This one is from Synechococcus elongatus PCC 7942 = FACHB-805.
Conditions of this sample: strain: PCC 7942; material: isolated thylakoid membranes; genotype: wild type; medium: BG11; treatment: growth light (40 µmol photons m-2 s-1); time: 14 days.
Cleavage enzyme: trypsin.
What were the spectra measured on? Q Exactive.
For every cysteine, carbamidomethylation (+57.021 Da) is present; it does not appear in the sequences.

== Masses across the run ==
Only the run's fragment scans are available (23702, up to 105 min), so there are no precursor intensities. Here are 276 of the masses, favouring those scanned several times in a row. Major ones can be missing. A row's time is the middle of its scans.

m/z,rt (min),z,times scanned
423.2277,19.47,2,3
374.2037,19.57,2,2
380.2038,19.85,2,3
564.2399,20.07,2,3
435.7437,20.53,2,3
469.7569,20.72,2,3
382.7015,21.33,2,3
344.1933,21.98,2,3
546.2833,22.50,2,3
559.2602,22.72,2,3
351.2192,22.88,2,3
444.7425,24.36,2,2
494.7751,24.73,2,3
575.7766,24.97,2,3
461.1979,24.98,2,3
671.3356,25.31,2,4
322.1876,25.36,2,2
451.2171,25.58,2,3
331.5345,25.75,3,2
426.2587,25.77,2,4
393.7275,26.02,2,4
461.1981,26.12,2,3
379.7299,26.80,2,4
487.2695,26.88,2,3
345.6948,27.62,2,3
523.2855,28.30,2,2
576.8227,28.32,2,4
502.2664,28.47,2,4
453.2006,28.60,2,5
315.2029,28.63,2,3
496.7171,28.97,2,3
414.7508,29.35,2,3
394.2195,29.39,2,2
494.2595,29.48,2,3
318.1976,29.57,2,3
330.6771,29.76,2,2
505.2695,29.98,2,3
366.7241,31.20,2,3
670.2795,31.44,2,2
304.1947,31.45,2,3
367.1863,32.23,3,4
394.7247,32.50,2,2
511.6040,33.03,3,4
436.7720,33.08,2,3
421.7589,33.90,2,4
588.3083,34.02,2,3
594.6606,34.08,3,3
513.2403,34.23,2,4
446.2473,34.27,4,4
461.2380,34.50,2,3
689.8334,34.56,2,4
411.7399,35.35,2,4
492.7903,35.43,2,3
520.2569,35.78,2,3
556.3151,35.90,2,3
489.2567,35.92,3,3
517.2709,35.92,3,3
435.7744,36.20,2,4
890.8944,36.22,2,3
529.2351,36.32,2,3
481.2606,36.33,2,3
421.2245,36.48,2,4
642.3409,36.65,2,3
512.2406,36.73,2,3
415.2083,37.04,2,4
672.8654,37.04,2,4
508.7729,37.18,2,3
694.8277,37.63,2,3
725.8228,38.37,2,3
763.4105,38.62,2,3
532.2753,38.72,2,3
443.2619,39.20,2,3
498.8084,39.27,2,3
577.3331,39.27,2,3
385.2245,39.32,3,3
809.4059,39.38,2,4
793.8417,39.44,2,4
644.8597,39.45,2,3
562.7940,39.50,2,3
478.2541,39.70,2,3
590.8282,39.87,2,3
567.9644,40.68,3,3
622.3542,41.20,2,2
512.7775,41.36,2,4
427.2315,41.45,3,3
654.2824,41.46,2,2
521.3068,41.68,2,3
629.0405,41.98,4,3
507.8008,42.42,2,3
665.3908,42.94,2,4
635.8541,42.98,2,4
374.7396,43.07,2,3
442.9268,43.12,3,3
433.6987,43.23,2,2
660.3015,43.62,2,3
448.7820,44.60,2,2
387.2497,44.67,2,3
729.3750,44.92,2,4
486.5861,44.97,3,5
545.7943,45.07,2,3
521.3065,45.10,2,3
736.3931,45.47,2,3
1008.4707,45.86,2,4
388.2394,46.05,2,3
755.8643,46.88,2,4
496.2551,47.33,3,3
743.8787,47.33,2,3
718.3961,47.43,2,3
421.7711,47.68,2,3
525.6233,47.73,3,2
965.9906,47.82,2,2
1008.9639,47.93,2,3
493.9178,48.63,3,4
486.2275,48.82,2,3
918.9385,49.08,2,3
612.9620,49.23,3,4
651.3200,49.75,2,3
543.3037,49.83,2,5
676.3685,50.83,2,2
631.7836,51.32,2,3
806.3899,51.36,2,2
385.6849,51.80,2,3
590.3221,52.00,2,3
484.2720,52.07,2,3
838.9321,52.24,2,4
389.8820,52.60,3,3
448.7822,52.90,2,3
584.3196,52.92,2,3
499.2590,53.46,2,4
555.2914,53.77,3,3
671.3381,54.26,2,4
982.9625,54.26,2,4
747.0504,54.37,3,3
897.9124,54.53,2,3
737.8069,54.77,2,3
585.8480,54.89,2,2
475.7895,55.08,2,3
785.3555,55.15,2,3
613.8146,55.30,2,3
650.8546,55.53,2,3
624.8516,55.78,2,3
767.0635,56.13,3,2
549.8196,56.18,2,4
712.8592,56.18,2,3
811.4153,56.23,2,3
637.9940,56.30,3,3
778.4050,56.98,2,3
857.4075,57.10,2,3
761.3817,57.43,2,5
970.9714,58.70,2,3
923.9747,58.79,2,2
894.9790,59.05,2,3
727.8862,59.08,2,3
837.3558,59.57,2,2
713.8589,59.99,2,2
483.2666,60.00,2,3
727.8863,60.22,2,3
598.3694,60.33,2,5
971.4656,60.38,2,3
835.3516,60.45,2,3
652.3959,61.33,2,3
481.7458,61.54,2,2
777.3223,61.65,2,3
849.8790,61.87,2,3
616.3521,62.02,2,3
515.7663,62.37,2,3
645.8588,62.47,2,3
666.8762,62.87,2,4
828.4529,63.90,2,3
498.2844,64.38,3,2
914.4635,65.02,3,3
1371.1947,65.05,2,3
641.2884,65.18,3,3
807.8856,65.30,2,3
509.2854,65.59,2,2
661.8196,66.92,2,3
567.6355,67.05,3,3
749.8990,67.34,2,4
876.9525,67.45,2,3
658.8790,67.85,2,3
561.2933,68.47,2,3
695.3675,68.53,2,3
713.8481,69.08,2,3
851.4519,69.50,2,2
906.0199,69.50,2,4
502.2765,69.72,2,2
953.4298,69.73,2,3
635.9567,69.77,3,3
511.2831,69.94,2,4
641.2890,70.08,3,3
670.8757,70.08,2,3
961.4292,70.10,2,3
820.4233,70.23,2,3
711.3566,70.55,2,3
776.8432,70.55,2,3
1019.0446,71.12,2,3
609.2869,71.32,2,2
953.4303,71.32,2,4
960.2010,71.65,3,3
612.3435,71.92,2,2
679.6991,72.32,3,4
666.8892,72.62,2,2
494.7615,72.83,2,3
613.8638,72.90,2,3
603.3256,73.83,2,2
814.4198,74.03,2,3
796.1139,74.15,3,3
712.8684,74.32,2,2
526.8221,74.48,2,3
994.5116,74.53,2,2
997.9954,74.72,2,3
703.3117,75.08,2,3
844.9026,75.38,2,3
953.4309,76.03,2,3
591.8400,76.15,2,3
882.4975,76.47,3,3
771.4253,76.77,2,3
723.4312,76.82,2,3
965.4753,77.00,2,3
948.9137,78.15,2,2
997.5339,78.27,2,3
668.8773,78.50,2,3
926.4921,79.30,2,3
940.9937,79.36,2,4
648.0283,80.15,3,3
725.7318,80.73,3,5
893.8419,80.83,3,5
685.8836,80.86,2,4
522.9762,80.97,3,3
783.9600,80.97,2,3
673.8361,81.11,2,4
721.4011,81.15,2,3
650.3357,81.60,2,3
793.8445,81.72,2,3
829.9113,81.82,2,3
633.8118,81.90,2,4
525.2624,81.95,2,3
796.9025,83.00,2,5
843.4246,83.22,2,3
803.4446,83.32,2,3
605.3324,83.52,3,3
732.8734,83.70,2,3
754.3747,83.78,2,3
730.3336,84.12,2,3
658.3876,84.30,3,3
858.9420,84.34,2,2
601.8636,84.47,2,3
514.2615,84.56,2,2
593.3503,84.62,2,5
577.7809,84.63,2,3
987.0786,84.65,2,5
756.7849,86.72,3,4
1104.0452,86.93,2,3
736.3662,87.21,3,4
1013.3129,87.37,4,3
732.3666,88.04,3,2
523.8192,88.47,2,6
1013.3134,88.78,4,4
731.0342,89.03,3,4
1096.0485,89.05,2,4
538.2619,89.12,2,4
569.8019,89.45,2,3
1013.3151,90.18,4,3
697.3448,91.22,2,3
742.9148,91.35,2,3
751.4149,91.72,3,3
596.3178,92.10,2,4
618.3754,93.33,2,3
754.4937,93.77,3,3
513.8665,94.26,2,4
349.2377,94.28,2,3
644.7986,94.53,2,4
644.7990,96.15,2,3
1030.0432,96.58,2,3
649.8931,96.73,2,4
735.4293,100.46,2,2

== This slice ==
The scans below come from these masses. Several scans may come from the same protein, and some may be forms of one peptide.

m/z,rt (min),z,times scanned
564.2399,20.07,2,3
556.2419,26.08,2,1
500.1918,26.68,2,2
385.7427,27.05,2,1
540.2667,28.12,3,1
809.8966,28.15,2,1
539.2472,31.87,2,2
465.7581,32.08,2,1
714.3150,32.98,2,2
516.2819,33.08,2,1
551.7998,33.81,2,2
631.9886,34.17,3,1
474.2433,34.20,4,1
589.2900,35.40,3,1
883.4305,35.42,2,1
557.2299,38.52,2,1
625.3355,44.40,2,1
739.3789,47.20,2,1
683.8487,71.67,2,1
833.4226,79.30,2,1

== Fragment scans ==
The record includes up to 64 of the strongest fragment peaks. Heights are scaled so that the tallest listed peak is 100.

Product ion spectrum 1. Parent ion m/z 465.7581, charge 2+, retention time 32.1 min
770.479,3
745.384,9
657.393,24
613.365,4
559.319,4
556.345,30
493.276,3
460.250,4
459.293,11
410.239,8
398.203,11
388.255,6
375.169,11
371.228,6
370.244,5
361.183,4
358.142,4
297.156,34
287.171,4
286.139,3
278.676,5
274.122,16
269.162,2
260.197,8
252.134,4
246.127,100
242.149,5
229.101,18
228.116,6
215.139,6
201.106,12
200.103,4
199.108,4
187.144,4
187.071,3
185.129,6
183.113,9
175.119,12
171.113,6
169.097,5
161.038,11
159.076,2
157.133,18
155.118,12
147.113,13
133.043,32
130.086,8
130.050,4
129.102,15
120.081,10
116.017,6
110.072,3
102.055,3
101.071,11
Ions assigned: 147.113 is y1, 260.197 is y2, 388.255 is y3, 459.293 is y4, 556.345 is y5, 278.676 is y5^2+, 657.393 is y6, 770.479 is y7, 274.122 is b2, 375.169 is b3, 129.102 is y1-H2O, 130.086 is y1-NH3, 370.244 is y3-H2O, 371.228 is y3-NH3, 133.043 is a1, 246.127 is a2, 169.097 is int(PA), 171.113 is int(TP-CO), 187.144 is int(LT-CO), 199.108 is int(TP), 200.103 is int(AQ), 215.139 is int(LT), 242.149 is int(QL), 297.156 is int(PAQ), 398.203 is int(TPAQ), 410.239 is int(PAQL), 101.071 is immonium Q
Peptide call: CLTPAQLK
Reliability: 0.99
Next best: -
From: Phosphate-binding protein (Synpcc7942_2444, Q31KE5)

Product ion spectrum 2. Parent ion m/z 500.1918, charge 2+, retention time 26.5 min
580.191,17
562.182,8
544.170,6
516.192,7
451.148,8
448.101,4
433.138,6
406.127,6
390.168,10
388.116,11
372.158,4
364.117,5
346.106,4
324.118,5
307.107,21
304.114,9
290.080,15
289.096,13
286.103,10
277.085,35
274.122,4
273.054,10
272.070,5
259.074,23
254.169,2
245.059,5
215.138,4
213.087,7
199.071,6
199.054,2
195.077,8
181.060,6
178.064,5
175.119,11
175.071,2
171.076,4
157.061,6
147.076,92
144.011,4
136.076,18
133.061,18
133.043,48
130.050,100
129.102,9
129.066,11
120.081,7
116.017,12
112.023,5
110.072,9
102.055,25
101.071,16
Ions assigned: 147.076 is y1, 307.107 is y2, 175.071 is b2, 304.114 is b3, 451.148 is b4, 580.191 is b5, 129.066 is y1-H2O, 130.050 is y1-NH3, 289.096 is y2-H2O, 290.080 is y2-NH3, 157.061 is b2-H2O, 286.103 is b3-H2O, 433.138 is b4-H2O, 516.192 is b5-CH4SO, 562.182 is b5-H2O, 259.074 is int(EM[+15.9949]-H2O), 274.122 is int(LC), 277.085 is int(EM[+15.9949]), 346.106 is int(SEM[+15.9949]-H2O), 364.117 is int(SEM[+15.9949]), 372.158 is int(M[+15.9949]EL-H2O), 388.116 is int(EM[+15.9949]E-H2O), 390.168 is int(M[+15.9949]EL), 406.127 is int(EM[+15.9949]E), 101.071 is immonium Q, 102.055 is immonium E, 133.043 is immonium C(cam)
Peptide call: SSEM[+15.9949]ELCQ
Reliability: 0.99
Next best: -
From: Phosphate-binding protein (Synpcc7942_2444, Q31KE5)

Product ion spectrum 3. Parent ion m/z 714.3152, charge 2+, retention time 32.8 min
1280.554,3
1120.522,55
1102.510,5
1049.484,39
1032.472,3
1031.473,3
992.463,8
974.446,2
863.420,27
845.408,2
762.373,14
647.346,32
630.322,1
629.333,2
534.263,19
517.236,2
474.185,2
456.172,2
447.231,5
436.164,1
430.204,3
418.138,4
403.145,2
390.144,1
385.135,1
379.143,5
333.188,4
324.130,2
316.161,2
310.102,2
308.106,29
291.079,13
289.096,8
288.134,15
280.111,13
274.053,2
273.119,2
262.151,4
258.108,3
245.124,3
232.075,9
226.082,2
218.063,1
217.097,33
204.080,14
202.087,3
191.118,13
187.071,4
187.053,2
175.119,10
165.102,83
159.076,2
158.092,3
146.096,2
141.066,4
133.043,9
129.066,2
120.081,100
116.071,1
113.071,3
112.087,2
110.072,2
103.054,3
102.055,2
Ions assigned: 175.119 is y1, 262.151 is y2, 333.188 is y3, 447.231 is y4, 534.263 is y5, 647.346 is y6, 762.373 is y7, 863.420 is y8, 992.463 is y9, 1049.484 is y10, 1120.522 is y11, 1280.554 is y12, 308.106 is b2, 379.143 is b3, 436.164 is b4, 158.092 is y1-NH3, 245.124 is y2-NH3, 316.161 is y3-NH3, 430.204 is y4-NH3, 517.236 is y5-NH3, 629.333 is y6-H2O, 630.322 is y6-NH3, 845.408 is y8-H2O, 974.446 is y9-H2O, 1031.473 is y10-H2O, 1102.510 is y11-H2O, 280.111 is a2, 129.066 is int(AG), 141.066 is int(AS-H2O), 159.076 is int(AS), 187.071 is int(GE), 204.080 is int(CA-CO), 232.075 is int(CA), 258.108 is int(AGE), 273.119 is int(SNA), 289.096 is int(CAG), 403.145 is int(GETD), 418.138 is int(CAGE), 102.055 is immonium E, 112.087 is immonium R-NH3, 120.081 is immonium F, 133.043 is immonium C(cam), 1032.472 is y10-H2O iso1
Peptide call: FCAGETDISNASR
Reliability: 0.99
Next best: -
From: Phosphate-binding protein (Synpcc7942_2444, Q31KE5)

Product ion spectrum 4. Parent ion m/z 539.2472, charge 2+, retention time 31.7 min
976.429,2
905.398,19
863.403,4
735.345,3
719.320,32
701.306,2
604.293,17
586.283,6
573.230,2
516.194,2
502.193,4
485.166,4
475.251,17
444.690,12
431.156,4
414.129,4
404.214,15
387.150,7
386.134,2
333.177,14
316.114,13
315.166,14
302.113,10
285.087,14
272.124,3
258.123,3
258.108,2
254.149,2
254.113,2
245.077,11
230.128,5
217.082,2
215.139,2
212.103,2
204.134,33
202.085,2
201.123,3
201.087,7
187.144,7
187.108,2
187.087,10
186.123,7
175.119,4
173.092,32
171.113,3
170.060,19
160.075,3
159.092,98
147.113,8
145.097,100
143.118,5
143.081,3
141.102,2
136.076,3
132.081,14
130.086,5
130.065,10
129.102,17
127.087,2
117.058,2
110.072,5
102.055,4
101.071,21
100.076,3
Ions assigned: 147.113 is y1, 204.134 is y2, 333.177 is y3, 404.214 is y4, 475.251 is y5, 604.293 is y6, 719.320 is y7, 905.398 is y8, 976.429 is y9, 173.092 is b2, 129.102 is y1-H2O, 130.086 is y1-NH3, 186.123 is y2-H2O, 187.108 is y2-NH3, 315.166 is y3-H2O, 586.283 is y6-H2O, 701.306 is y7-H2O, 444.690 is y8-NH3^2+, 145.097 is a2, 143.081 is int(AA), 201.087 is int(EA), 217.082 is int(DE-CO), 230.128 is int(AW-CO), 245.077 is int(DE), 254.113 is int(EAA-H2O), 258.108 is int(AEG), 258.123 is int(AW), 272.124 is int(EAA), 302.113 is int(WD), 316.114 is int(DEA), 387.150 is int(DEAA), 431.156 is int(WDE), 502.193 is int(AWDE), 102.055 is immonium E, 159.092 is immonium W
Peptide call: TAWDEAAEGK
Reliability: 0.99
Next best: -
From: Phosphate-binding protein (Synpcc7942_2444, Q31KE5)

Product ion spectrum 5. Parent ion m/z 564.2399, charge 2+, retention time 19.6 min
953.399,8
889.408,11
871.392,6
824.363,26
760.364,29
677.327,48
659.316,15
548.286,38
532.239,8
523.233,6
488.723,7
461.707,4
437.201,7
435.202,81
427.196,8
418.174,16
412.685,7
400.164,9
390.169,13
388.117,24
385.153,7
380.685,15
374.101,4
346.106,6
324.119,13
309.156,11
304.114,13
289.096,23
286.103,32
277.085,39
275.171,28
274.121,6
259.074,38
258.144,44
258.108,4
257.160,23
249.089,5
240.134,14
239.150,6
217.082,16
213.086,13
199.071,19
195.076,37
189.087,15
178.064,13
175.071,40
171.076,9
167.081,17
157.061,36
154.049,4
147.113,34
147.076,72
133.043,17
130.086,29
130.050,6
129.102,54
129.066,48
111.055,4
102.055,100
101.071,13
Against scan 2, this peptide measures about 128.10 Da heavier. The peaks in common include scan 2's b2 and b3. Moved by the same mass: scan 2's y1 to 275.171 (y2 here), y2 to 435.202 (y3 here).
Ions assigned: 147.113 is y1, 275.171 is y2, 435.202 is y3, 548.286 is y4, 677.327 is y5, 824.363 is y6, 412.685 is y6^2+, 953.399 is y7, 175.071 is b2, 304.114 is b3, 129.102 is y1-H2O, 130.086 is y1-NH3, 257.160 is y2-H2O, 258.144 is y2-NH3, 418.174 is y3-NH3, 659.316 is y5-H2O, 760.364 is y6-CH4SO, 380.685 is y6-CH4SO^2+, 889.408 is y7-CH4SO, 157.061 is b2-H2O, 286.103 is b3-H2O, 147.076 is a2, 532.239 is p-CH4SO^2+, 189.087 is int(SE-CO), 199.071 is int(SE-H2O), 217.082 is int(SE), 249.089 is int(EM[+15.9949]-CO), 259.074 is int(EM[+15.9949]-H2O), 274.121 is int(LC), 277.085 is int(EM[+15.9949]), 289.096 is int(CQ), 390.169 is int(M[+15.9949]EL), 101.071 is immonium Q, 102.055 is immonium E, 133.043 is immonium C(cam)
Peptide call: SSEM[+15.9949]ELCQK
Reliability: 0.99
Next best: -
From: Phosphate-binding protein (Synpcc7942_2444, Q31KE5)

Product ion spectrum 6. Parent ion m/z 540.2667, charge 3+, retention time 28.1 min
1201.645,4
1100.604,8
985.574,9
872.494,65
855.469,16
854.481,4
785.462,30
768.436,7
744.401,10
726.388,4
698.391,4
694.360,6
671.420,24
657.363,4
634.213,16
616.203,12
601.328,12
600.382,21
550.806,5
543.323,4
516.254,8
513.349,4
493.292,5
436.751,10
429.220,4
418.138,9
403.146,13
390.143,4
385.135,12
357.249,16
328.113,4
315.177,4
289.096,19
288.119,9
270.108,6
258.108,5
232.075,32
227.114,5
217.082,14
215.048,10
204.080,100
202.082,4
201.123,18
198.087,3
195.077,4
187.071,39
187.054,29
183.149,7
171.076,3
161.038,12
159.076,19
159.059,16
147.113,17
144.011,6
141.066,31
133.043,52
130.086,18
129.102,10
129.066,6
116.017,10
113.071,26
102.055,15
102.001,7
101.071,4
Ions assigned: 147.113 is y1, 357.249 is y3, 513.349 is y4, 600.382 is y5, 671.420 is y6, 785.462 is y7, 872.494 is y8, 436.751 is y8^2+, 985.574 is y9, 493.292 is y9^2+, 1100.604 is y10, 550.806 is y10^2+, 1201.645 is y11, 601.328 is y11^2+, 694.360 is y13^2+, 232.075 is b2, 289.096 is b3, 418.138 is b4, 634.213 is b6, 129.102 is y1-H2O, 130.086 is y1-NH3, 768.436 is y7-NH3, 854.481 is y8-H2O, 855.469 is y8-NH3, 616.203 is b6-H2O, 133.043 is a1, 204.080 is a2, 390.143 is a4, 101.071 is int(AG-CO), 129.066 is int(AG), 141.066 is int(AS-H2O), 159.076 is int(AS), 187.071 is int(GE), 201.123 is int(IS), 202.082 is int(SN), 217.082 is int(TD), 258.108 is int(AGE), 270.108 is int(GET-H2O), 288.119 is int(GET), 315.177 is int(ASR), 403.146 is int(GETD), 429.220 is int(NASR), 102.055 is immonium E
Peptide call: CAGETDISNASRPIK
Reliability: 0.99
Next best: -
From: Phosphate-binding protein (Synpcc7942_2444, Q31KE5)

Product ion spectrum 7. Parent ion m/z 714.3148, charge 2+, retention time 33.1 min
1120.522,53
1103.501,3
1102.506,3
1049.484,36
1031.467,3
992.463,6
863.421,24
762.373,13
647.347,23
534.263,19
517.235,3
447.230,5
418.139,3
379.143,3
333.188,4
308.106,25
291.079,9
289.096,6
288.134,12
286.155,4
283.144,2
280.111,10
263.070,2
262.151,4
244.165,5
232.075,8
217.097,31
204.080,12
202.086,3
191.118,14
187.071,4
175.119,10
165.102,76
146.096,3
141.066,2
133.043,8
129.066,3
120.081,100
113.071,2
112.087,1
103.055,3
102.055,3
The same precursor as scan 3 and at about the same time. Shared peaks include scan 3's y4, y5, y6, y7, y8, y9, y10 and y11.
Ions assigned: 175.119 is y1, 262.151 is y2, 333.188 is y3, 447.230 is y4, 534.263 is y5, 647.347 is y6, 762.373 is y7, 863.421 is y8, 992.463 is y9, 1049.484 is y10, 1120.522 is y11, 308.106 is b2, 379.143 is b3, 517.235 is y5-NH3, 1031.467 is y10-H2O, 1102.506 is y11-H2O, 1103.501 is y11-NH3, 280.111 is a2, 129.066 is int(AG), 187.071 is int(GE), 204.080 is int(CA-CO), 232.075 is int(CA), 289.096 is int(CAG), 418.139 is int(CAGE), 102.055 is immonium E, 112.087 is immonium R-NH3, 120.081 is immonium F, 133.043 is immonium C(cam)
Peptide call: FCAGETDISNASR
Reliability: 0.99
Next best: -
From: Phosphate-binding protein (Synpcc7942_2444, Q31KE5)

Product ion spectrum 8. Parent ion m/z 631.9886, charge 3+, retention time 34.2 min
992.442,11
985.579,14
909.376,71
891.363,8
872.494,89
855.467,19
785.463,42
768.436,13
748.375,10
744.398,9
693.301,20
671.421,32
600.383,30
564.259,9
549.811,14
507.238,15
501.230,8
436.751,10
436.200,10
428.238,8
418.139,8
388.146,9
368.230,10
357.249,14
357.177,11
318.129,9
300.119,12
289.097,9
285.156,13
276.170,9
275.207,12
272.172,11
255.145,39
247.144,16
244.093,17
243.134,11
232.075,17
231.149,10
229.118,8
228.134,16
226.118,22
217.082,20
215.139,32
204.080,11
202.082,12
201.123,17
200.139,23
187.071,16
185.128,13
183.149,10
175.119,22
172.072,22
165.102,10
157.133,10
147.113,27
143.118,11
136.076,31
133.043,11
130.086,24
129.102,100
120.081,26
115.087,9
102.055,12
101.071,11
Compared with scan 6, the neutral mass is about 275.17 Da heavier. The peaks in common include scan 6's y1, y3, y5, y6, y7, y8, y8^2+ and y9. Shifted by that mass: that scan's b2 to 507.238 (b4 here), b3 to 564.259 (b5 here), b4 to 693.301 (b6 here), b6 to 909.376 (b8 here).
Ions assigned: 147.113 is y1, 357.249 is y3, 600.383 is y5, 671.421 is y6, 785.463 is y7, 872.494 is y8, 436.751 is y8^2+, 985.579 is y9, 276.170 is b2, 436.200 is b3, 507.238 is b4, 564.259 is b5, 693.301 is b6, 909.376 is b8, 129.102 is y1-H2O, 130.086 is y1-NH3, 768.436 is y7-NH3, 855.467 is y8-NH3, 428.238 is y8-NH3^2+, 891.363 is b8-H2O, 187.071 is int(GE), 201.123 is int(IS), 202.082 is int(SN), 204.080 is int(CA-CO), 217.082 is int(TD), 229.118 is int(DI), 232.075 is int(CA), 289.097 is int(CAG), 418.139 is int(CAGE), 102.055 is immonium E, 120.081 is immonium F, 133.043 is immonium C(cam)
Peptide call: KFCAGETDISNASRPIK
Reliability: 0.99
Next best: -
From: Phosphate-binding protein (Synpcc7942_2444, Q31KE5)

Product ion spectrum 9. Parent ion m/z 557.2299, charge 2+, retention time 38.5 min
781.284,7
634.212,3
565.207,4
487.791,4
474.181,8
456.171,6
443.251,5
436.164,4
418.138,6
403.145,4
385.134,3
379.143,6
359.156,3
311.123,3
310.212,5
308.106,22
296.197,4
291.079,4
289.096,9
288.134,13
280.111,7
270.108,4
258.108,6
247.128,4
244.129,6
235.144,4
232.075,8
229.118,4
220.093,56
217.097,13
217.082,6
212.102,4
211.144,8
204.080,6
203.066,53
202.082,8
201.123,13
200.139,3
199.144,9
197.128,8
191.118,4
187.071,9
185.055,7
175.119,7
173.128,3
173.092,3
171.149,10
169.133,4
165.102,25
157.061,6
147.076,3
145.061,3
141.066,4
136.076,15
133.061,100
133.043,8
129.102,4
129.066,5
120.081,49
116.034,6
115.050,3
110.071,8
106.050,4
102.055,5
Relative to scan 7, the neutral mass is about 314.17 Da lighter. The peaks in common include scan 7's b2 and b3. Moved by the same mass: scan 7's y4 to 133.061 (y1 here), y5 to 220.093 (y2 here).
Ions assigned: 133.061 is y1, 220.093 is y2, 308.106 is b2, 379.143 is b3, 436.164 is b4, 565.207 is b5, 781.284 is b7, 115.050 is y1-H2O, 116.034 is y1-NH3, 202.082 is y2-H2O, 203.066 is y2-NH3, 280.111 is a2, 129.066 is int(AG), 173.128 is int(IS-CO), 187.071 is int(GE), 201.123 is int(IS), 204.080 is int(CA-CO), 217.082 is int(TD), 229.118 is int(DI), 232.075 is int(CA), 258.108 is int(AGE), 289.096 is int(CAG), 359.156 is int(AGET), 403.145 is int(GETD), 418.138 is int(CAGE), 102.055 is immonium E, 120.081 is immonium F, 133.043 is immonium C(cam)
Peptide call: FCAGETDISN
Reliability: 0.99
Next best: -
From: Phosphate-binding protein (Synpcc7942_2444, Q31KE5)

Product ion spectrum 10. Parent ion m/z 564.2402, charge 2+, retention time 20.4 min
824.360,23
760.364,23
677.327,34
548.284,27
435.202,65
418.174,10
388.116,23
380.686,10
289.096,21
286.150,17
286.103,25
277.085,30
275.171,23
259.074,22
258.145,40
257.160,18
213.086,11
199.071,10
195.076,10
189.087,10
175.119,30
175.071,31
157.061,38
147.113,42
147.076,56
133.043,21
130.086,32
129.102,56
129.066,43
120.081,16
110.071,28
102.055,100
The same precursor as scan 5. Shared peaks include that scan's b2, y1, y2, y3, y4, y5 and y6.
Ions assigned: 147.113 is y1, 275.171 is y2, 435.202 is y3, 548.284 is y4, 677.327 is y5, 824.360 is y6, 175.071 is b2, 129.102 is y1-H2O, 130.086 is y1-NH3, 257.160 is y2-H2O, 258.145 is y2-NH3, 418.174 is y3-NH3, 760.364 is y6-CH4SO, 157.061 is b2-H2O, 286.103 is b3-H2O, 147.076 is a2, 259.074 is int(EM[+15.9949]-H2O), 277.085 is int(EM[+15.9949]), 289.096 is int(CQ), 102.055 is immonium E, 133.043 is immonium C(cam)
Peptide call: SSEM[+15.9949]ELCQK
Reliability: 0.99
Next best: -
From: Phosphate-binding protein (Synpcc7942_2444, Q31KE5)

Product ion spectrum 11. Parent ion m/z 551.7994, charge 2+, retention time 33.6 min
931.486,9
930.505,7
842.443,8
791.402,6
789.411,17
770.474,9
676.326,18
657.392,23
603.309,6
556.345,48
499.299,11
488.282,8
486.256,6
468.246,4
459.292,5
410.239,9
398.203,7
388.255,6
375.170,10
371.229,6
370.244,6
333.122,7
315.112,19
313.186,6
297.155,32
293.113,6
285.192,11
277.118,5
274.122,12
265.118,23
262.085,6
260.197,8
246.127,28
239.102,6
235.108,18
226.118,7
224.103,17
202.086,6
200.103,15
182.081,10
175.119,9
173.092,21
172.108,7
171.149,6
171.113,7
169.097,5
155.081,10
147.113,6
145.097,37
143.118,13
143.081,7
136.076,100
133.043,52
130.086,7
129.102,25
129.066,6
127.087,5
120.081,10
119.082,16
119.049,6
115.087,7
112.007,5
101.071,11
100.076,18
Compared with scan 1, this peptide measures about 172.08 Da heavier. Recurring here: that scan's y1, y2, y3, y4, y5, y6 and y7.
Ions assigned: 147.113 is y1, 260.197 is y2, 388.255 is y3, 459.292 is y4, 556.345 is y5, 657.392 is y6, 770.474 is y7, 930.505 is y8, 173.092 is b2, 333.122 is b3, 129.102 is y1-H2O, 130.086 is y1-NH3, 370.244 is y3-H2O, 371.229 is y3-NH3, 155.081 is b2-H2O, 315.112 is b3-H2O, 145.097 is a2, 297.155 is int(PAQ), 313.186 is int(AQL), 375.170 is int(TCL), 398.203 is int(TPAQ), 410.239 is int(PAQL), 101.071 is immonium Q, 133.043 is immonium C(cam)
Peptide call: ATCLTPAQLK
Reliability: 0.99
Next best: -
From: Phosphate-binding protein (Synpcc7942_2444, Q31KE5)

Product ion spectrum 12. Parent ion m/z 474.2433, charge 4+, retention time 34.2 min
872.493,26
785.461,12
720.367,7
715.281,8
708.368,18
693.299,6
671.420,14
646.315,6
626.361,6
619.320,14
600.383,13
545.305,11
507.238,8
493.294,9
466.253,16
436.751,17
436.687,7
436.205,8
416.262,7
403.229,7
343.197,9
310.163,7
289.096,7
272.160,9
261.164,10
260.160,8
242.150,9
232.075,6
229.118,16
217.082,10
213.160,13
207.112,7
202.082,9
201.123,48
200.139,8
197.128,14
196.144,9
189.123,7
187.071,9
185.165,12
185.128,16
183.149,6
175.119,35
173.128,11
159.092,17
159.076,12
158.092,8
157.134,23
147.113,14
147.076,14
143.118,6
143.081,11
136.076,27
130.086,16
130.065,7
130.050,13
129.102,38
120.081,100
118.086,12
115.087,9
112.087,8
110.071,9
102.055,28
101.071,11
The same neutral mass as scan 8, at another charge and at about the same time. Recurring here: scan 8's b4, b6, y1, y5, y6, y7, y8 and y8^2+.
Ions assigned: 147.113 is y1, 600.383 is y5, 671.420 is y6, 785.461 is y7, 872.493 is y8, 436.751 is y8^2+, 493.294 is y9^2+, 436.205 is b3, 507.238 is b4, 693.299 is b6, 129.102 is y1-H2O, 130.086 is y1-NH3, 289.096 is int(CAG), 102.055 is immonium E, 112.087 is immonium R-NH3, 120.081 is immonium F
Peptide call: KFCAGETDISNASRPIK
Reliability: 0.99
Next best: -
From: Phosphate-binding protein (Synpcc7942_2444, Q31KE5)

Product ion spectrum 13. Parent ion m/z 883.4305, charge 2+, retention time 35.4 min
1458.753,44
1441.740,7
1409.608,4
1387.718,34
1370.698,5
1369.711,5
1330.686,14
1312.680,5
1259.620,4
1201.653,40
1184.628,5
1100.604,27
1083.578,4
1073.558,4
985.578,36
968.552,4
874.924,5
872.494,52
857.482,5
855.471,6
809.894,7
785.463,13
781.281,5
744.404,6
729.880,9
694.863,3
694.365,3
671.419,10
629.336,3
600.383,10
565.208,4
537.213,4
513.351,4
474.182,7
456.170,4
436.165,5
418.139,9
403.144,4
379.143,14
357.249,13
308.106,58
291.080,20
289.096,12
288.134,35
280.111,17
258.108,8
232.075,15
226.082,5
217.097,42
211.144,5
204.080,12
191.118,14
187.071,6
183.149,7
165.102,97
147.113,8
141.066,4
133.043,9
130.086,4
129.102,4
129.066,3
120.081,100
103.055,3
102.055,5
Compared with scan 8, this peptide measures about 128.10 Da lighter. Shared peaks include that scan's y1, y3, y5, y6, y7, y8 and y9. Shifted by that mass: that scan's b3 to 308.106 (b2 here), b4 to 379.143 (b3 here), b5 to 436.165 (b4 here), b6 to 565.208 (b5 here), b8 to 781.281 (b7 here).
Ions assigned: 147.113 is y1, 357.249 is y3, 513.351 is y4, 600.383 is y5, 671.419 is y6, 785.463 is y7, 872.494 is y8, 985.578 is y9, 1100.604 is y10, 1201.653 is y11, 1330.686 is y12, 1387.718 is y13, 694.365 is y13^2+, 1458.753 is y14, 729.880 is y14^2+, 809.894 is y15^2+, 308.106 is b2, 379.143 is b3, 436.165 is b4, 565.208 is b5, 781.281 is b7, 1409.608 is b13, 129.102 is y1-H2O, 130.086 is y1-NH3, 855.471 is y8-NH3, 968.552 is y9-NH3, 1083.578 is y10-NH3, 1184.628 is y11-NH3, 1312.680 is y12-H2O, 1369.711 is y13-H2O, 1370.698 is y13-NH3, 1441.740 is y14-NH3, 280.111 is a2, 537.213 is a5, 874.924 is p-NH3^2+, 129.066 is int(AG), 183.149 is int(PI-CO), 187.071 is int(GE), 204.080 is int(CA-CO), 211.144 is int(PI), 232.075 is int(CA), 258.108 is int(AGE), 289.096 is int(CAG), 403.144 is int(GETD), 418.139 is int(CAGE), 102.055 is immonium E, 120.081 is immonium F, 133.043 is immonium C(cam), 694.863 is y13^2+ iso1
Peptide call: FCAGETDISNASRPIK
Reliability: 0.99
Next best: -
From: Phosphate-binding protein (Synpcc7942_2444, Q31KE5)

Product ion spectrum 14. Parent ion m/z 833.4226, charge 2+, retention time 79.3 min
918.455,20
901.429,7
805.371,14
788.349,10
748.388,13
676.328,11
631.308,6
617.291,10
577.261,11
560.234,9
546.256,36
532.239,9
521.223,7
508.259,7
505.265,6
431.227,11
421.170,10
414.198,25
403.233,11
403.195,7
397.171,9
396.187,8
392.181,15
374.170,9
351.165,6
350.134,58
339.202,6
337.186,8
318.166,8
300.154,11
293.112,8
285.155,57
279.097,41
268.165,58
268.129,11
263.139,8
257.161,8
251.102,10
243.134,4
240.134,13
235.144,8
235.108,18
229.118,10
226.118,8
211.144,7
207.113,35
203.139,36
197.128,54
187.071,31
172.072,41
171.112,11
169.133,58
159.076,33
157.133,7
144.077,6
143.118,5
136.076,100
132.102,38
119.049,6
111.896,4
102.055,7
Ions assigned: 132.102 is y1, 203.139 is y2, 318.166 is y3, 748.388 is y7, 172.072 is b2, 285.155 is b3, 414.198 is b4, 577.261 is b5, 676.328 is b6, 805.371 is b7, 918.455 is b8, 300.154 is y3-H2O, 268.129 is b3-NH3, 396.187 is b4-H2O, 397.171 is b4-NH3, 560.234 is b5-NH3, 788.349 is b7-NH3, 901.429 is b8-NH3, 144.077 is a2, 257.161 is a3, 143.118 is int(GI-CO), 159.076 is int(DA-CO), 169.133 is int(PV-CO), 171.112 is int(GI), 187.071 is int(DA), 197.128 is int(PV), 207.113 is int(AY-CO), 211.144 is int(LP), 229.118 is int(VE), 235.108 is int(AY), 235.144 is int(YV-CO), 243.134 is int(IE), 251.102 is int(YD-CO), 263.139 is int(YV), 268.165 is int(PVA), 279.097 is int(YD), 293.112 is int(EY), 350.134 is int(AYD), 374.170 is int(EYV-H2O), 392.181 is int(EYV), 421.170 is int(AYDA), 431.227 is int(PVAY), 505.265 is int(IEYV), 521.223 is int(EYVE), 546.256 is int(PVAYD), 617.291 is int(PVAYDA), 102.055 is immonium E, 136.076 is immonium Y
Peptide call: NGIEYVELPVAYDAL
Reliability: 0.99
Next best: -
From: Phosphate-binding protein (Synpcc7942_2444, Q31KE5)

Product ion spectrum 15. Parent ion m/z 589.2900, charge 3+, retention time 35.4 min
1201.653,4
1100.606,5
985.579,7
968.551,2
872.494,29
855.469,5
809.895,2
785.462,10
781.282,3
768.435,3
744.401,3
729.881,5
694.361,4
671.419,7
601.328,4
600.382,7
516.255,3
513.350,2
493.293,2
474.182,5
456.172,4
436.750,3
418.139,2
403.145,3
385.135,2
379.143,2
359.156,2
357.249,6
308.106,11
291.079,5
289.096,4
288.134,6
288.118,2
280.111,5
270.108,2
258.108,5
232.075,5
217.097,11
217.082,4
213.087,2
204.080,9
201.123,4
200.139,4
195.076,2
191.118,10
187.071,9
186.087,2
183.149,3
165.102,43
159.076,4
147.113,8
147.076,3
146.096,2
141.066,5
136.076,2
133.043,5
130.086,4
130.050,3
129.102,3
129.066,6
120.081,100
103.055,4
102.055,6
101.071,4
The same neutral mass as scan 13, at another charge and at about the same time. The peaks in common include that scan's y7, y8, y9, y10, y11, y13^2+, y14^2+ and y15^2+.
Ions assigned: 147.113 is y1, 357.249 is y3, 513.350 is y4, 600.382 is y5, 671.419 is y6, 785.462 is y7, 872.494 is y8, 436.750 is y8^2+, 985.579 is y9, 493.293 is y9^2+, 1100.606 is y10, 1201.653 is y11, 601.328 is y11^2+, 694.361 is y13^2+, 729.881 is y14^2+, 809.895 is y15^2+, 308.106 is b2, 379.143 is b3, 781.282 is b7, 129.102 is y1-H2O, 130.086 is y1-NH3, 768.435 is y7-NH3, 855.469 is y8-NH3, 968.551 is y9-NH3, 280.111 is a2, 101.071 is int(AG-CO), 129.066 is int(AG), 141.066 is int(AS-H2O), 159.076 is int(AS), 186.087 is int(NA), 187.071 is int(GE), 201.123 is int(IS), 204.080 is int(CA-CO), 217.082 is int(TD), 232.075 is int(CA), 258.108 is int(AGE), 270.108 is int(GET-H2O), 288.118 is int(GET), 289.096 is int(CAG), 359.156 is int(AGET), 403.145 is int(GETD), 418.139 is int(CAGE), 102.055 is immonium E, 120.081 is immonium F, 133.043 is immonium C(cam)
Peptide call: FCAGETDISNASRPIK
Reliability: 0.99
Next best: -
From: Phosphate-binding protein (Synpcc7942_2444, Q31KE5)

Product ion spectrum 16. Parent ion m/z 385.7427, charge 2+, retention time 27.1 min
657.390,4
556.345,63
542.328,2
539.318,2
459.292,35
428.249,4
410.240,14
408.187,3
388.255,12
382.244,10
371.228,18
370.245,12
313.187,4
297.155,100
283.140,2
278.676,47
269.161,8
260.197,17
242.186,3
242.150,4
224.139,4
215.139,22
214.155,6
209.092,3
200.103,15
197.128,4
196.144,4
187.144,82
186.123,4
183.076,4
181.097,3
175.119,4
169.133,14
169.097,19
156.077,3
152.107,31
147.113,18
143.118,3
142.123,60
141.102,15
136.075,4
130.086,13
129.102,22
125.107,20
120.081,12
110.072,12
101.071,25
Against scan 1, this peptide measures about 160.03 Da lighter. Shared peaks include scan 1's y1, y2, y3, y4, y5, y5^2+ and y6. Moved by the same mass: that scan's b3 to 215.139 (b2 here).
Ions assigned: 147.113 is y1, 260.197 is y2, 388.255 is y3, 459.292 is y4, 556.345 is y5, 278.676 is y5^2+, 657.390 is y6, 215.139 is b2, 129.102 is y1-H2O, 130.086 is y1-NH3, 242.186 is y2-H2O, 370.245 is y3-H2O, 371.228 is y3-NH3, 539.318 is y5-NH3, 197.128 is b2-H2O, 187.144 is a2, 141.102 is int(PA-CO), 169.097 is int(PA), 200.103 is int(AQ), 214.155 is int(QL-CO), 242.150 is int(QL), 297.155 is int(PAQ), 313.187 is int(AQL), 410.240 is int(PAQL), 101.071 is immonium Q
Peptide call: LTPAQLK
Reliability: 0.99
Next best: -
From: Phosphate-binding protein (Synpcc7942_2444, Q31KE5)

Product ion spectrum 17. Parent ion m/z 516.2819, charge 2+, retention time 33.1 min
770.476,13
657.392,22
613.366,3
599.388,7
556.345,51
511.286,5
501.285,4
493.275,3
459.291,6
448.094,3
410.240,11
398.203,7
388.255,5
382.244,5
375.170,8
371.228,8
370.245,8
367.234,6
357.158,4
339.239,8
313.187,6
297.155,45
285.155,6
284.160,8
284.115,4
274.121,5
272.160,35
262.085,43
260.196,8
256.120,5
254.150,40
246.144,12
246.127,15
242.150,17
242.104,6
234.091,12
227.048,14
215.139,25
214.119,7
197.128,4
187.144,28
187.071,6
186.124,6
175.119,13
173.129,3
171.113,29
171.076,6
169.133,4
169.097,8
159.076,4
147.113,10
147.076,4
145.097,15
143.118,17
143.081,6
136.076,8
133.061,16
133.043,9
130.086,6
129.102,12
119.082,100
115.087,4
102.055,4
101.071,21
Relative to scan 11, this peptide measures about 71.04 Da lighter. Recurring here: scan 11's y1, y2, y3, y4, y5, y6 and y7. Shifted by that mass: that scan's b3 to 262.085 (b2 here).
Ions assigned: 147.113 is y1, 260.196 is y2, 388.255 is y3, 459.291 is y4, 556.345 is y5, 657.392 is y6, 770.476 is y7, 262.085 is b2, 375.170 is b3, 129.102 is y1-H2O, 130.086 is y1-NH3, 370.245 is y3-H2O, 371.228 is y3-NH3, 357.158 is b3-H2O, 234.091 is a2, 297.155 is int(PAQ), 313.187 is int(AQL), 398.203 is int(TPAQ), 410.240 is int(PAQL), 101.071 is immonium Q, 133.043 is immonium C(cam)
Peptide call: TCLTPAQLK
Reliability: 0.99
Next best: -
From: Phosphate-binding protein (Synpcc7942_2444, Q31KE5)

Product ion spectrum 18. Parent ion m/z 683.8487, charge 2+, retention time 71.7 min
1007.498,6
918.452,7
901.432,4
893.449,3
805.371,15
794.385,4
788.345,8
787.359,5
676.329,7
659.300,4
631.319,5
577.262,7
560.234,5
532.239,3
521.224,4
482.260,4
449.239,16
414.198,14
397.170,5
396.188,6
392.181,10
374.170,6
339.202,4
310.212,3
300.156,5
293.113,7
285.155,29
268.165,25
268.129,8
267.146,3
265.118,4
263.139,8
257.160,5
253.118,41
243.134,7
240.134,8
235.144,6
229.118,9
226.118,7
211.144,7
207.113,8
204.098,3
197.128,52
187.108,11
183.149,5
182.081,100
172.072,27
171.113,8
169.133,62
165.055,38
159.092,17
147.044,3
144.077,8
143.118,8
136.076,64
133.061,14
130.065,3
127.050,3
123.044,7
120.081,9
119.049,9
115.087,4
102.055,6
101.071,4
Relative to scan 14, the neutral mass is about 299.15 Da lighter. The peaks in common include scan 14's b2, b3, b4, b5, b6, b7 and b8. Moved by the same mass: that scan's y7 to 449.239 (y4 here).
Ions assigned: 182.081 is y1, 253.118 is y2, 449.239 is y4, 172.072 is b2, 285.155 is b3, 414.198 is b4, 577.262 is b5, 676.329 is b6, 805.371 is b7, 918.452 is b8, 267.146 is b3-H2O, 268.129 is b3-NH3, 396.188 is b4-H2O, 397.170 is b4-NH3, 560.234 is b5-NH3, 659.300 is b6-NH3, 787.359 is b7-H2O, 788.345 is b7-NH3, 901.432 is b8-NH3, 144.077 is a2, 257.160 is a3, 143.118 is int(GI-CO), 169.133 is int(PV-CO), 171.113 is int(GI), 183.149 is int(LP-CO), 197.128 is int(PV), 211.144 is int(LP), 229.118 is int(VE), 235.144 is int(YV-CO), 243.134 is int(IE), 263.139 is int(YV), 265.118 is int(EY-CO), 268.165 is int(PVA), 293.113 is int(EY), 300.156 is int(GIE), 310.212 is int(LPV), 374.170 is int(EYV-H2O), 392.181 is int(EYV), 521.224 is int(EYVE), 102.055 is immonium E, 136.076 is immonium Y
Peptide call: NGIEYVELPVAY
Reliability: 0.99
Next best: -
From: Phosphate-binding protein (Synpcc7942_2444, Q31KE5)

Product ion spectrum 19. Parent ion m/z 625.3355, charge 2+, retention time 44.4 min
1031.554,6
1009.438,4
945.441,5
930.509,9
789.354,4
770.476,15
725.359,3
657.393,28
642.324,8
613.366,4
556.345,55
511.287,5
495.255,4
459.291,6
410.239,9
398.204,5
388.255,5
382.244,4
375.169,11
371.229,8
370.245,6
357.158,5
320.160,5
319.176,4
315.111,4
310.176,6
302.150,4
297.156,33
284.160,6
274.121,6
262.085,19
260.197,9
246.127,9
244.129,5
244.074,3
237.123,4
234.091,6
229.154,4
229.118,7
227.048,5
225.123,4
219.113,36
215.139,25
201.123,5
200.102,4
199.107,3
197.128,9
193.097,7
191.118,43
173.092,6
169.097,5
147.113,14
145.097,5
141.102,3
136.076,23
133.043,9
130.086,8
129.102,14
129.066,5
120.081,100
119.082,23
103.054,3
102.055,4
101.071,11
Relative to scan 11, the neutral mass is about 147.07 Da heavier. Shared peaks include scan 11's y1, y2, y3, y4, y5, y6, y7 and y8. Moved by the same mass: that scan's b2 to 320.160 (b3 here).
Ions assigned: 147.113 is y1, 260.197 is y2, 388.255 is y3, 459.291 is y4, 556.345 is y5, 657.393 is y6, 770.476 is y7, 930.509 is y8, 1031.554 is y9, 219.113 is b2, 320.160 is b3, 129.102 is y1-H2O, 130.086 is y1-NH3, 370.245 is y3-H2O, 371.229 is y3-NH3, 302.150 is b3-H2O, 191.118 is a2, 141.102 is int(PA-CO), 145.097 is int(AT-CO), 169.097 is int(PA), 173.092 is int(AT), 197.128 is int(LT-H2O), 199.107 is int(TP), 200.102 is int(AQ), 215.139 is int(LT), 234.091 is int(TC-CO), 244.074 is int(TC-H2O), 246.127 is int(CL-CO), 262.085 is int(TC), 274.121 is int(CL), 297.156 is int(PAQ), 357.158 is int(TCL-H2O), 375.169 is int(TCL), 398.204 is int(TPAQ), 410.239 is int(PAQL), 101.071 is immonium Q, 120.081 is immonium F, 133.043 is immonium C(cam)
Peptide call: FATCLTPAQLK
Reliability: 0.99
Next best: -
From: Phosphate-binding protein (Synpcc7942_2444, Q31KE5)

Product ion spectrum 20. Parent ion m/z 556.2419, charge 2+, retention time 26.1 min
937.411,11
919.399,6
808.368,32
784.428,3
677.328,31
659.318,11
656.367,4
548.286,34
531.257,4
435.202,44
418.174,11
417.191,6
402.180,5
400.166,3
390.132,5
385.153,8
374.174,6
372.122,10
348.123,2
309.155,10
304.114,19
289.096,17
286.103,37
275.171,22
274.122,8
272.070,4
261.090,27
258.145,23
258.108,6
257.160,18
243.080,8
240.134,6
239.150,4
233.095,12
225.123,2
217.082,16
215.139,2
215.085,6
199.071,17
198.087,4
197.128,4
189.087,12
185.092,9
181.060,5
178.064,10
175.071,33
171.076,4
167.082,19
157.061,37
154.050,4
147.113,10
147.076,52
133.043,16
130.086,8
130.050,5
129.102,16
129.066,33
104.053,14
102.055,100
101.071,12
Against scan 5, this peptide measures about 16.00 Da lighter. Recurring here: scan 5's b2, b3, y1, y2, y3, y4 and y5. Moved by the same mass: scan 5's y6 to 808.368, y7 to 937.411.
Ions assigned: 147.113 is y1, 275.171 is y2, 435.202 is y3, 548.286 is y4, 677.328 is y5, 808.368 is y6, 937.411 is y7, 175.071 is b2, 304.114 is b3, 129.102 is y1-H2O, 130.086 is y1-NH3, 257.160 is y2-H2O, 258.145 is y2-NH3, 417.191 is y3-H2O, 418.174 is y3-NH3, 531.257 is y4-NH3, 659.318 is y5-H2O, 919.399 is y7-H2O, 157.061 is b2-H2O, 286.103 is b3-H2O, 147.076 is a2, 189.087 is int(SE-CO), 199.071 is int(SE-H2O), 217.082 is int(SE), 233.095 is int(EM-CO), 243.080 is int(EM-H2O), 261.090 is int(EM), 274.122 is int(LC), 289.096 is int(CQ), 348.123 is int(SEM), 372.122 is int(EME-H2O), 374.174 is int(MEL), 390.132 is int(EME), 402.180 is int(LCQ), 101.071 is immonium Q, 102.055 is immonium E, 104.053 is immonium M, 133.043 is immonium C(cam)
Peptide call: SSEMELCQK
Reliability: 0.99
Next best: -
From: Phosphate-binding protein (Synpcc7942_2444, Q31KE5)

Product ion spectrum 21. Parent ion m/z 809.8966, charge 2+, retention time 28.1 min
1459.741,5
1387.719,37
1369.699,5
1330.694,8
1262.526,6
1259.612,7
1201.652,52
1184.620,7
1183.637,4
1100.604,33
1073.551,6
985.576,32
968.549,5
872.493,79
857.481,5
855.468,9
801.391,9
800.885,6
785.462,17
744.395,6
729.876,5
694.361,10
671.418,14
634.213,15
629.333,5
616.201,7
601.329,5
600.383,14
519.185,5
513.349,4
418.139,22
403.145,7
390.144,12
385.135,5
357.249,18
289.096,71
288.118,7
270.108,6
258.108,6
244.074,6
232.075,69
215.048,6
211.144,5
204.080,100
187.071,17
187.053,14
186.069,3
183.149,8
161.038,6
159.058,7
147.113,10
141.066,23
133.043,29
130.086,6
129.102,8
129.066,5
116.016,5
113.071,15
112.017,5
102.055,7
The same neutral mass as scan 6, in a different charge state and at about the same time. Recurring here: that scan's y6, y7, y8, y9, y10, y11, y11^2+ and y13^2+.
Ions assigned: 147.113 is y1, 357.249 is y3, 513.349 is y4, 600.383 is y5, 671.418 is y6, 785.462 is y7, 872.493 is y8, 985.576 is y9, 1100.604 is y10, 1201.652 is y11, 601.329 is y11^2+, 1330.694 is y12, 1387.719 is y13, 694.361 is y13^2+, 729.876 is y14^2+, 232.075 is b2, 289.096 is b3, 418.139 is b4, 519.185 is b5, 634.213 is b6, 129.102 is y1-H2O, 130.086 is y1-NH3, 855.468 is y8-NH3, 968.549 is y9-NH3, 1183.637 is y11-H2O, 1184.620 is y11-NH3, 1369.699 is y13-H2O, 616.201 is b6-H2O, 133.043 is a1, 204.080 is a2, 390.144 is a4, 800.885 is p-H2O^2+, 129.066 is int(AG), 183.149 is int(PI-CO), 187.071 is int(GE), 211.144 is int(PI), 258.108 is int(AGE), 270.108 is int(GET-H2O), 288.118 is int(GET), 403.145 is int(GETD), 102.055 is immonium E, 801.391 is p-H2O^2+ iso1
Peptide call: CAGETDISNASRPIK
Reliability: 0.99
Next best: -
From: Phosphate-binding protein (Synpcc7942_2444, Q31KE5)

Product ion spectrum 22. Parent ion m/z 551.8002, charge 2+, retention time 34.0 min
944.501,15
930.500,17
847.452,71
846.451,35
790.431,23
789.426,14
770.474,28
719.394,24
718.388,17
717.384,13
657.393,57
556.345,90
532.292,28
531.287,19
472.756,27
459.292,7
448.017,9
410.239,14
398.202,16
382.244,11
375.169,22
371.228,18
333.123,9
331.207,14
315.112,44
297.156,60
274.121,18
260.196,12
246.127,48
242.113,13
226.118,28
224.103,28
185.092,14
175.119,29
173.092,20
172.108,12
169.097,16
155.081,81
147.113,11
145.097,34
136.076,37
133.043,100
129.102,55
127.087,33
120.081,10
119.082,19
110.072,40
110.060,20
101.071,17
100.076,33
The same precursor as scan 11 and at about the same time. Shared peaks include that scan's b3, y1, y2, y4, y5, y6, y7 and y8.
Ions assigned: 147.113 is y1, 260.196 is y2, 459.292 is y4, 556.345 is y5, 657.393 is y6, 770.474 is y7, 930.500 is y8, 173.092 is b2, 333.123 is b3, 129.102 is y1-H2O, 371.228 is y3-NH3, 155.081 is b2-H2O, 315.112 is b3-H2O, 145.097 is a2, 297.156 is int(PAQ), 375.169 is int(TCL), 398.202 is int(TPAQ), 410.239 is int(PAQL), 101.071 is immonium Q, 133.043 is immonium C(cam)
Peptide call: ATCLTPAQLK
Reliability: 0.99
Next best: -
From: Phosphate-binding protein (Synpcc7942_2444, Q31KE5)

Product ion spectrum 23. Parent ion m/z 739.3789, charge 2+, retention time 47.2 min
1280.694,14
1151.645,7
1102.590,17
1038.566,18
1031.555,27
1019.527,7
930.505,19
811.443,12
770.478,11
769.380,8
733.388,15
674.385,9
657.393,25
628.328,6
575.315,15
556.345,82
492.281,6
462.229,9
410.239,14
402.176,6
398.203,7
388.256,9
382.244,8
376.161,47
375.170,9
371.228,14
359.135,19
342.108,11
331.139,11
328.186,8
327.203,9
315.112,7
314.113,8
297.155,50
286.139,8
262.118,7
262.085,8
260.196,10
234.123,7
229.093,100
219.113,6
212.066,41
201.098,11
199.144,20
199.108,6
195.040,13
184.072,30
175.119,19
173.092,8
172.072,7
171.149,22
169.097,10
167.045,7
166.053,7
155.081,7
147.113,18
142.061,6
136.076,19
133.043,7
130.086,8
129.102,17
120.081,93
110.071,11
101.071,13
Against scan 19, this peptide measures about 228.09 Da heavier. Shared peaks include that scan's y1, y2, y3, y5, y6, y7, y8 and y9.
Ions assigned: 147.113 is y1, 260.196 is y2, 388.256 is y3, 556.345 is y5, 657.393 is y6, 770.478 is y7, 930.505 is y8, 1031.555 is y9, 1102.590 is y10, 229.093 is b2, 376.161 is b3, 129.102 is y1-H2O, 130.086 is y1-NH3, 371.228 is y3-NH3, 212.066 is b2-NH3, 359.135 is b3-NH3, 201.098 is a2, 155.081 is int(AT-H2O), 169.097 is int(PA), 173.092 is int(AT), 199.108 is int(TP), 219.113 is int(FA), 234.123 is int(NF-CO), 262.085 is int(TC), 262.118 is int(NF), 297.155 is int(PAQ), 375.170 is int(TCL), 398.203 is int(TPAQ), 410.239 is int(PAQL), 101.071 is immonium Q, 120.081 is immonium F, 133.043 is immonium C(cam)
Peptide call: NNFATCLTPAQLK
Reliability: 0.99
Next best: -
From: Phosphate-binding protein (Synpcc7942_2444, Q31KE5)

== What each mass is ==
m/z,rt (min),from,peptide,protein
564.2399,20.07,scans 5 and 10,SSEM[+15.9949]ELCQK,Phosphate-binding protein (Q31KE5)
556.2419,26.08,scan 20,SSEMELCQK,Phosphate-binding protein (Q31KE5)
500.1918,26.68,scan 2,SSEM[+15.9949]ELCQ,Phosphate-binding protein (Q31KE5)
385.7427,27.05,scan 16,LTPAQLK,Phosphate-binding protein (Q31KE5)
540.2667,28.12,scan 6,CAGETDISNASRPIK,Phosphate-binding protein (Q31KE5)
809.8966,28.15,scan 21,CAGETDISNASRPIK,Phosphate-binding protein (Q31KE5)
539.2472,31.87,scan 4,TAWDEAAEGK,Phosphate-binding protein (Q31KE5)
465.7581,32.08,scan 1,CLTPAQLK,Phosphate-binding protein (Q31KE5)
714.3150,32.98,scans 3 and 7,FCAGETDISNASR,Phosphate-binding protein (Q31KE5)
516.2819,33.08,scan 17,TCLTPAQLK,Phosphate-binding protein (Q31KE5)
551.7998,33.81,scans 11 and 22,ATCLTPAQLK,Phosphate-binding protein (Q31KE5)
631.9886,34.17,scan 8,KFCAGETDISNASRPIK,Phosphate-binding protein (Q31KE5)
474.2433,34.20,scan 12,KFCAGETDISNASRPIK,Phosphate-binding protein (Q31KE5)
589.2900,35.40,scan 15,FCAGETDISNASRPIK,Phosphate-binding protein (Q31KE5)
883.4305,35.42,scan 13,FCAGETDISNASRPIK,Phosphate-binding protein (Q31KE5)
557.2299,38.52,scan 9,FCAGETDISN,Phosphate-binding protein (Q31KE5)
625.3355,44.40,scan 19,FATCLTPAQLK,Phosphate-binding protein (Q31KE5)
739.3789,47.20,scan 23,NNFATCLTPAQLK,Phosphate-binding protein (Q31KE5)
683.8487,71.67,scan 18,NGIEYVELPVAY,Phosphate-binding protein (Q31KE5)
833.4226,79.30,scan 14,NGIEYVELPVAYDAL,Phosphate-binding protein (Q31KE5)

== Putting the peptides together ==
- Scans 1, 2, 3, 4, 5, 6, 7, 8, 9, 10, 11, 12, 13, 14, 15, 16, 17, 18, 19, 20, 21, 22 and 23: 16 peptides of Phosphate-binding protein (Synpcc7942_2444, Q31KE5). These scans cover residues 82-122 and 130-152 of its 337 residues.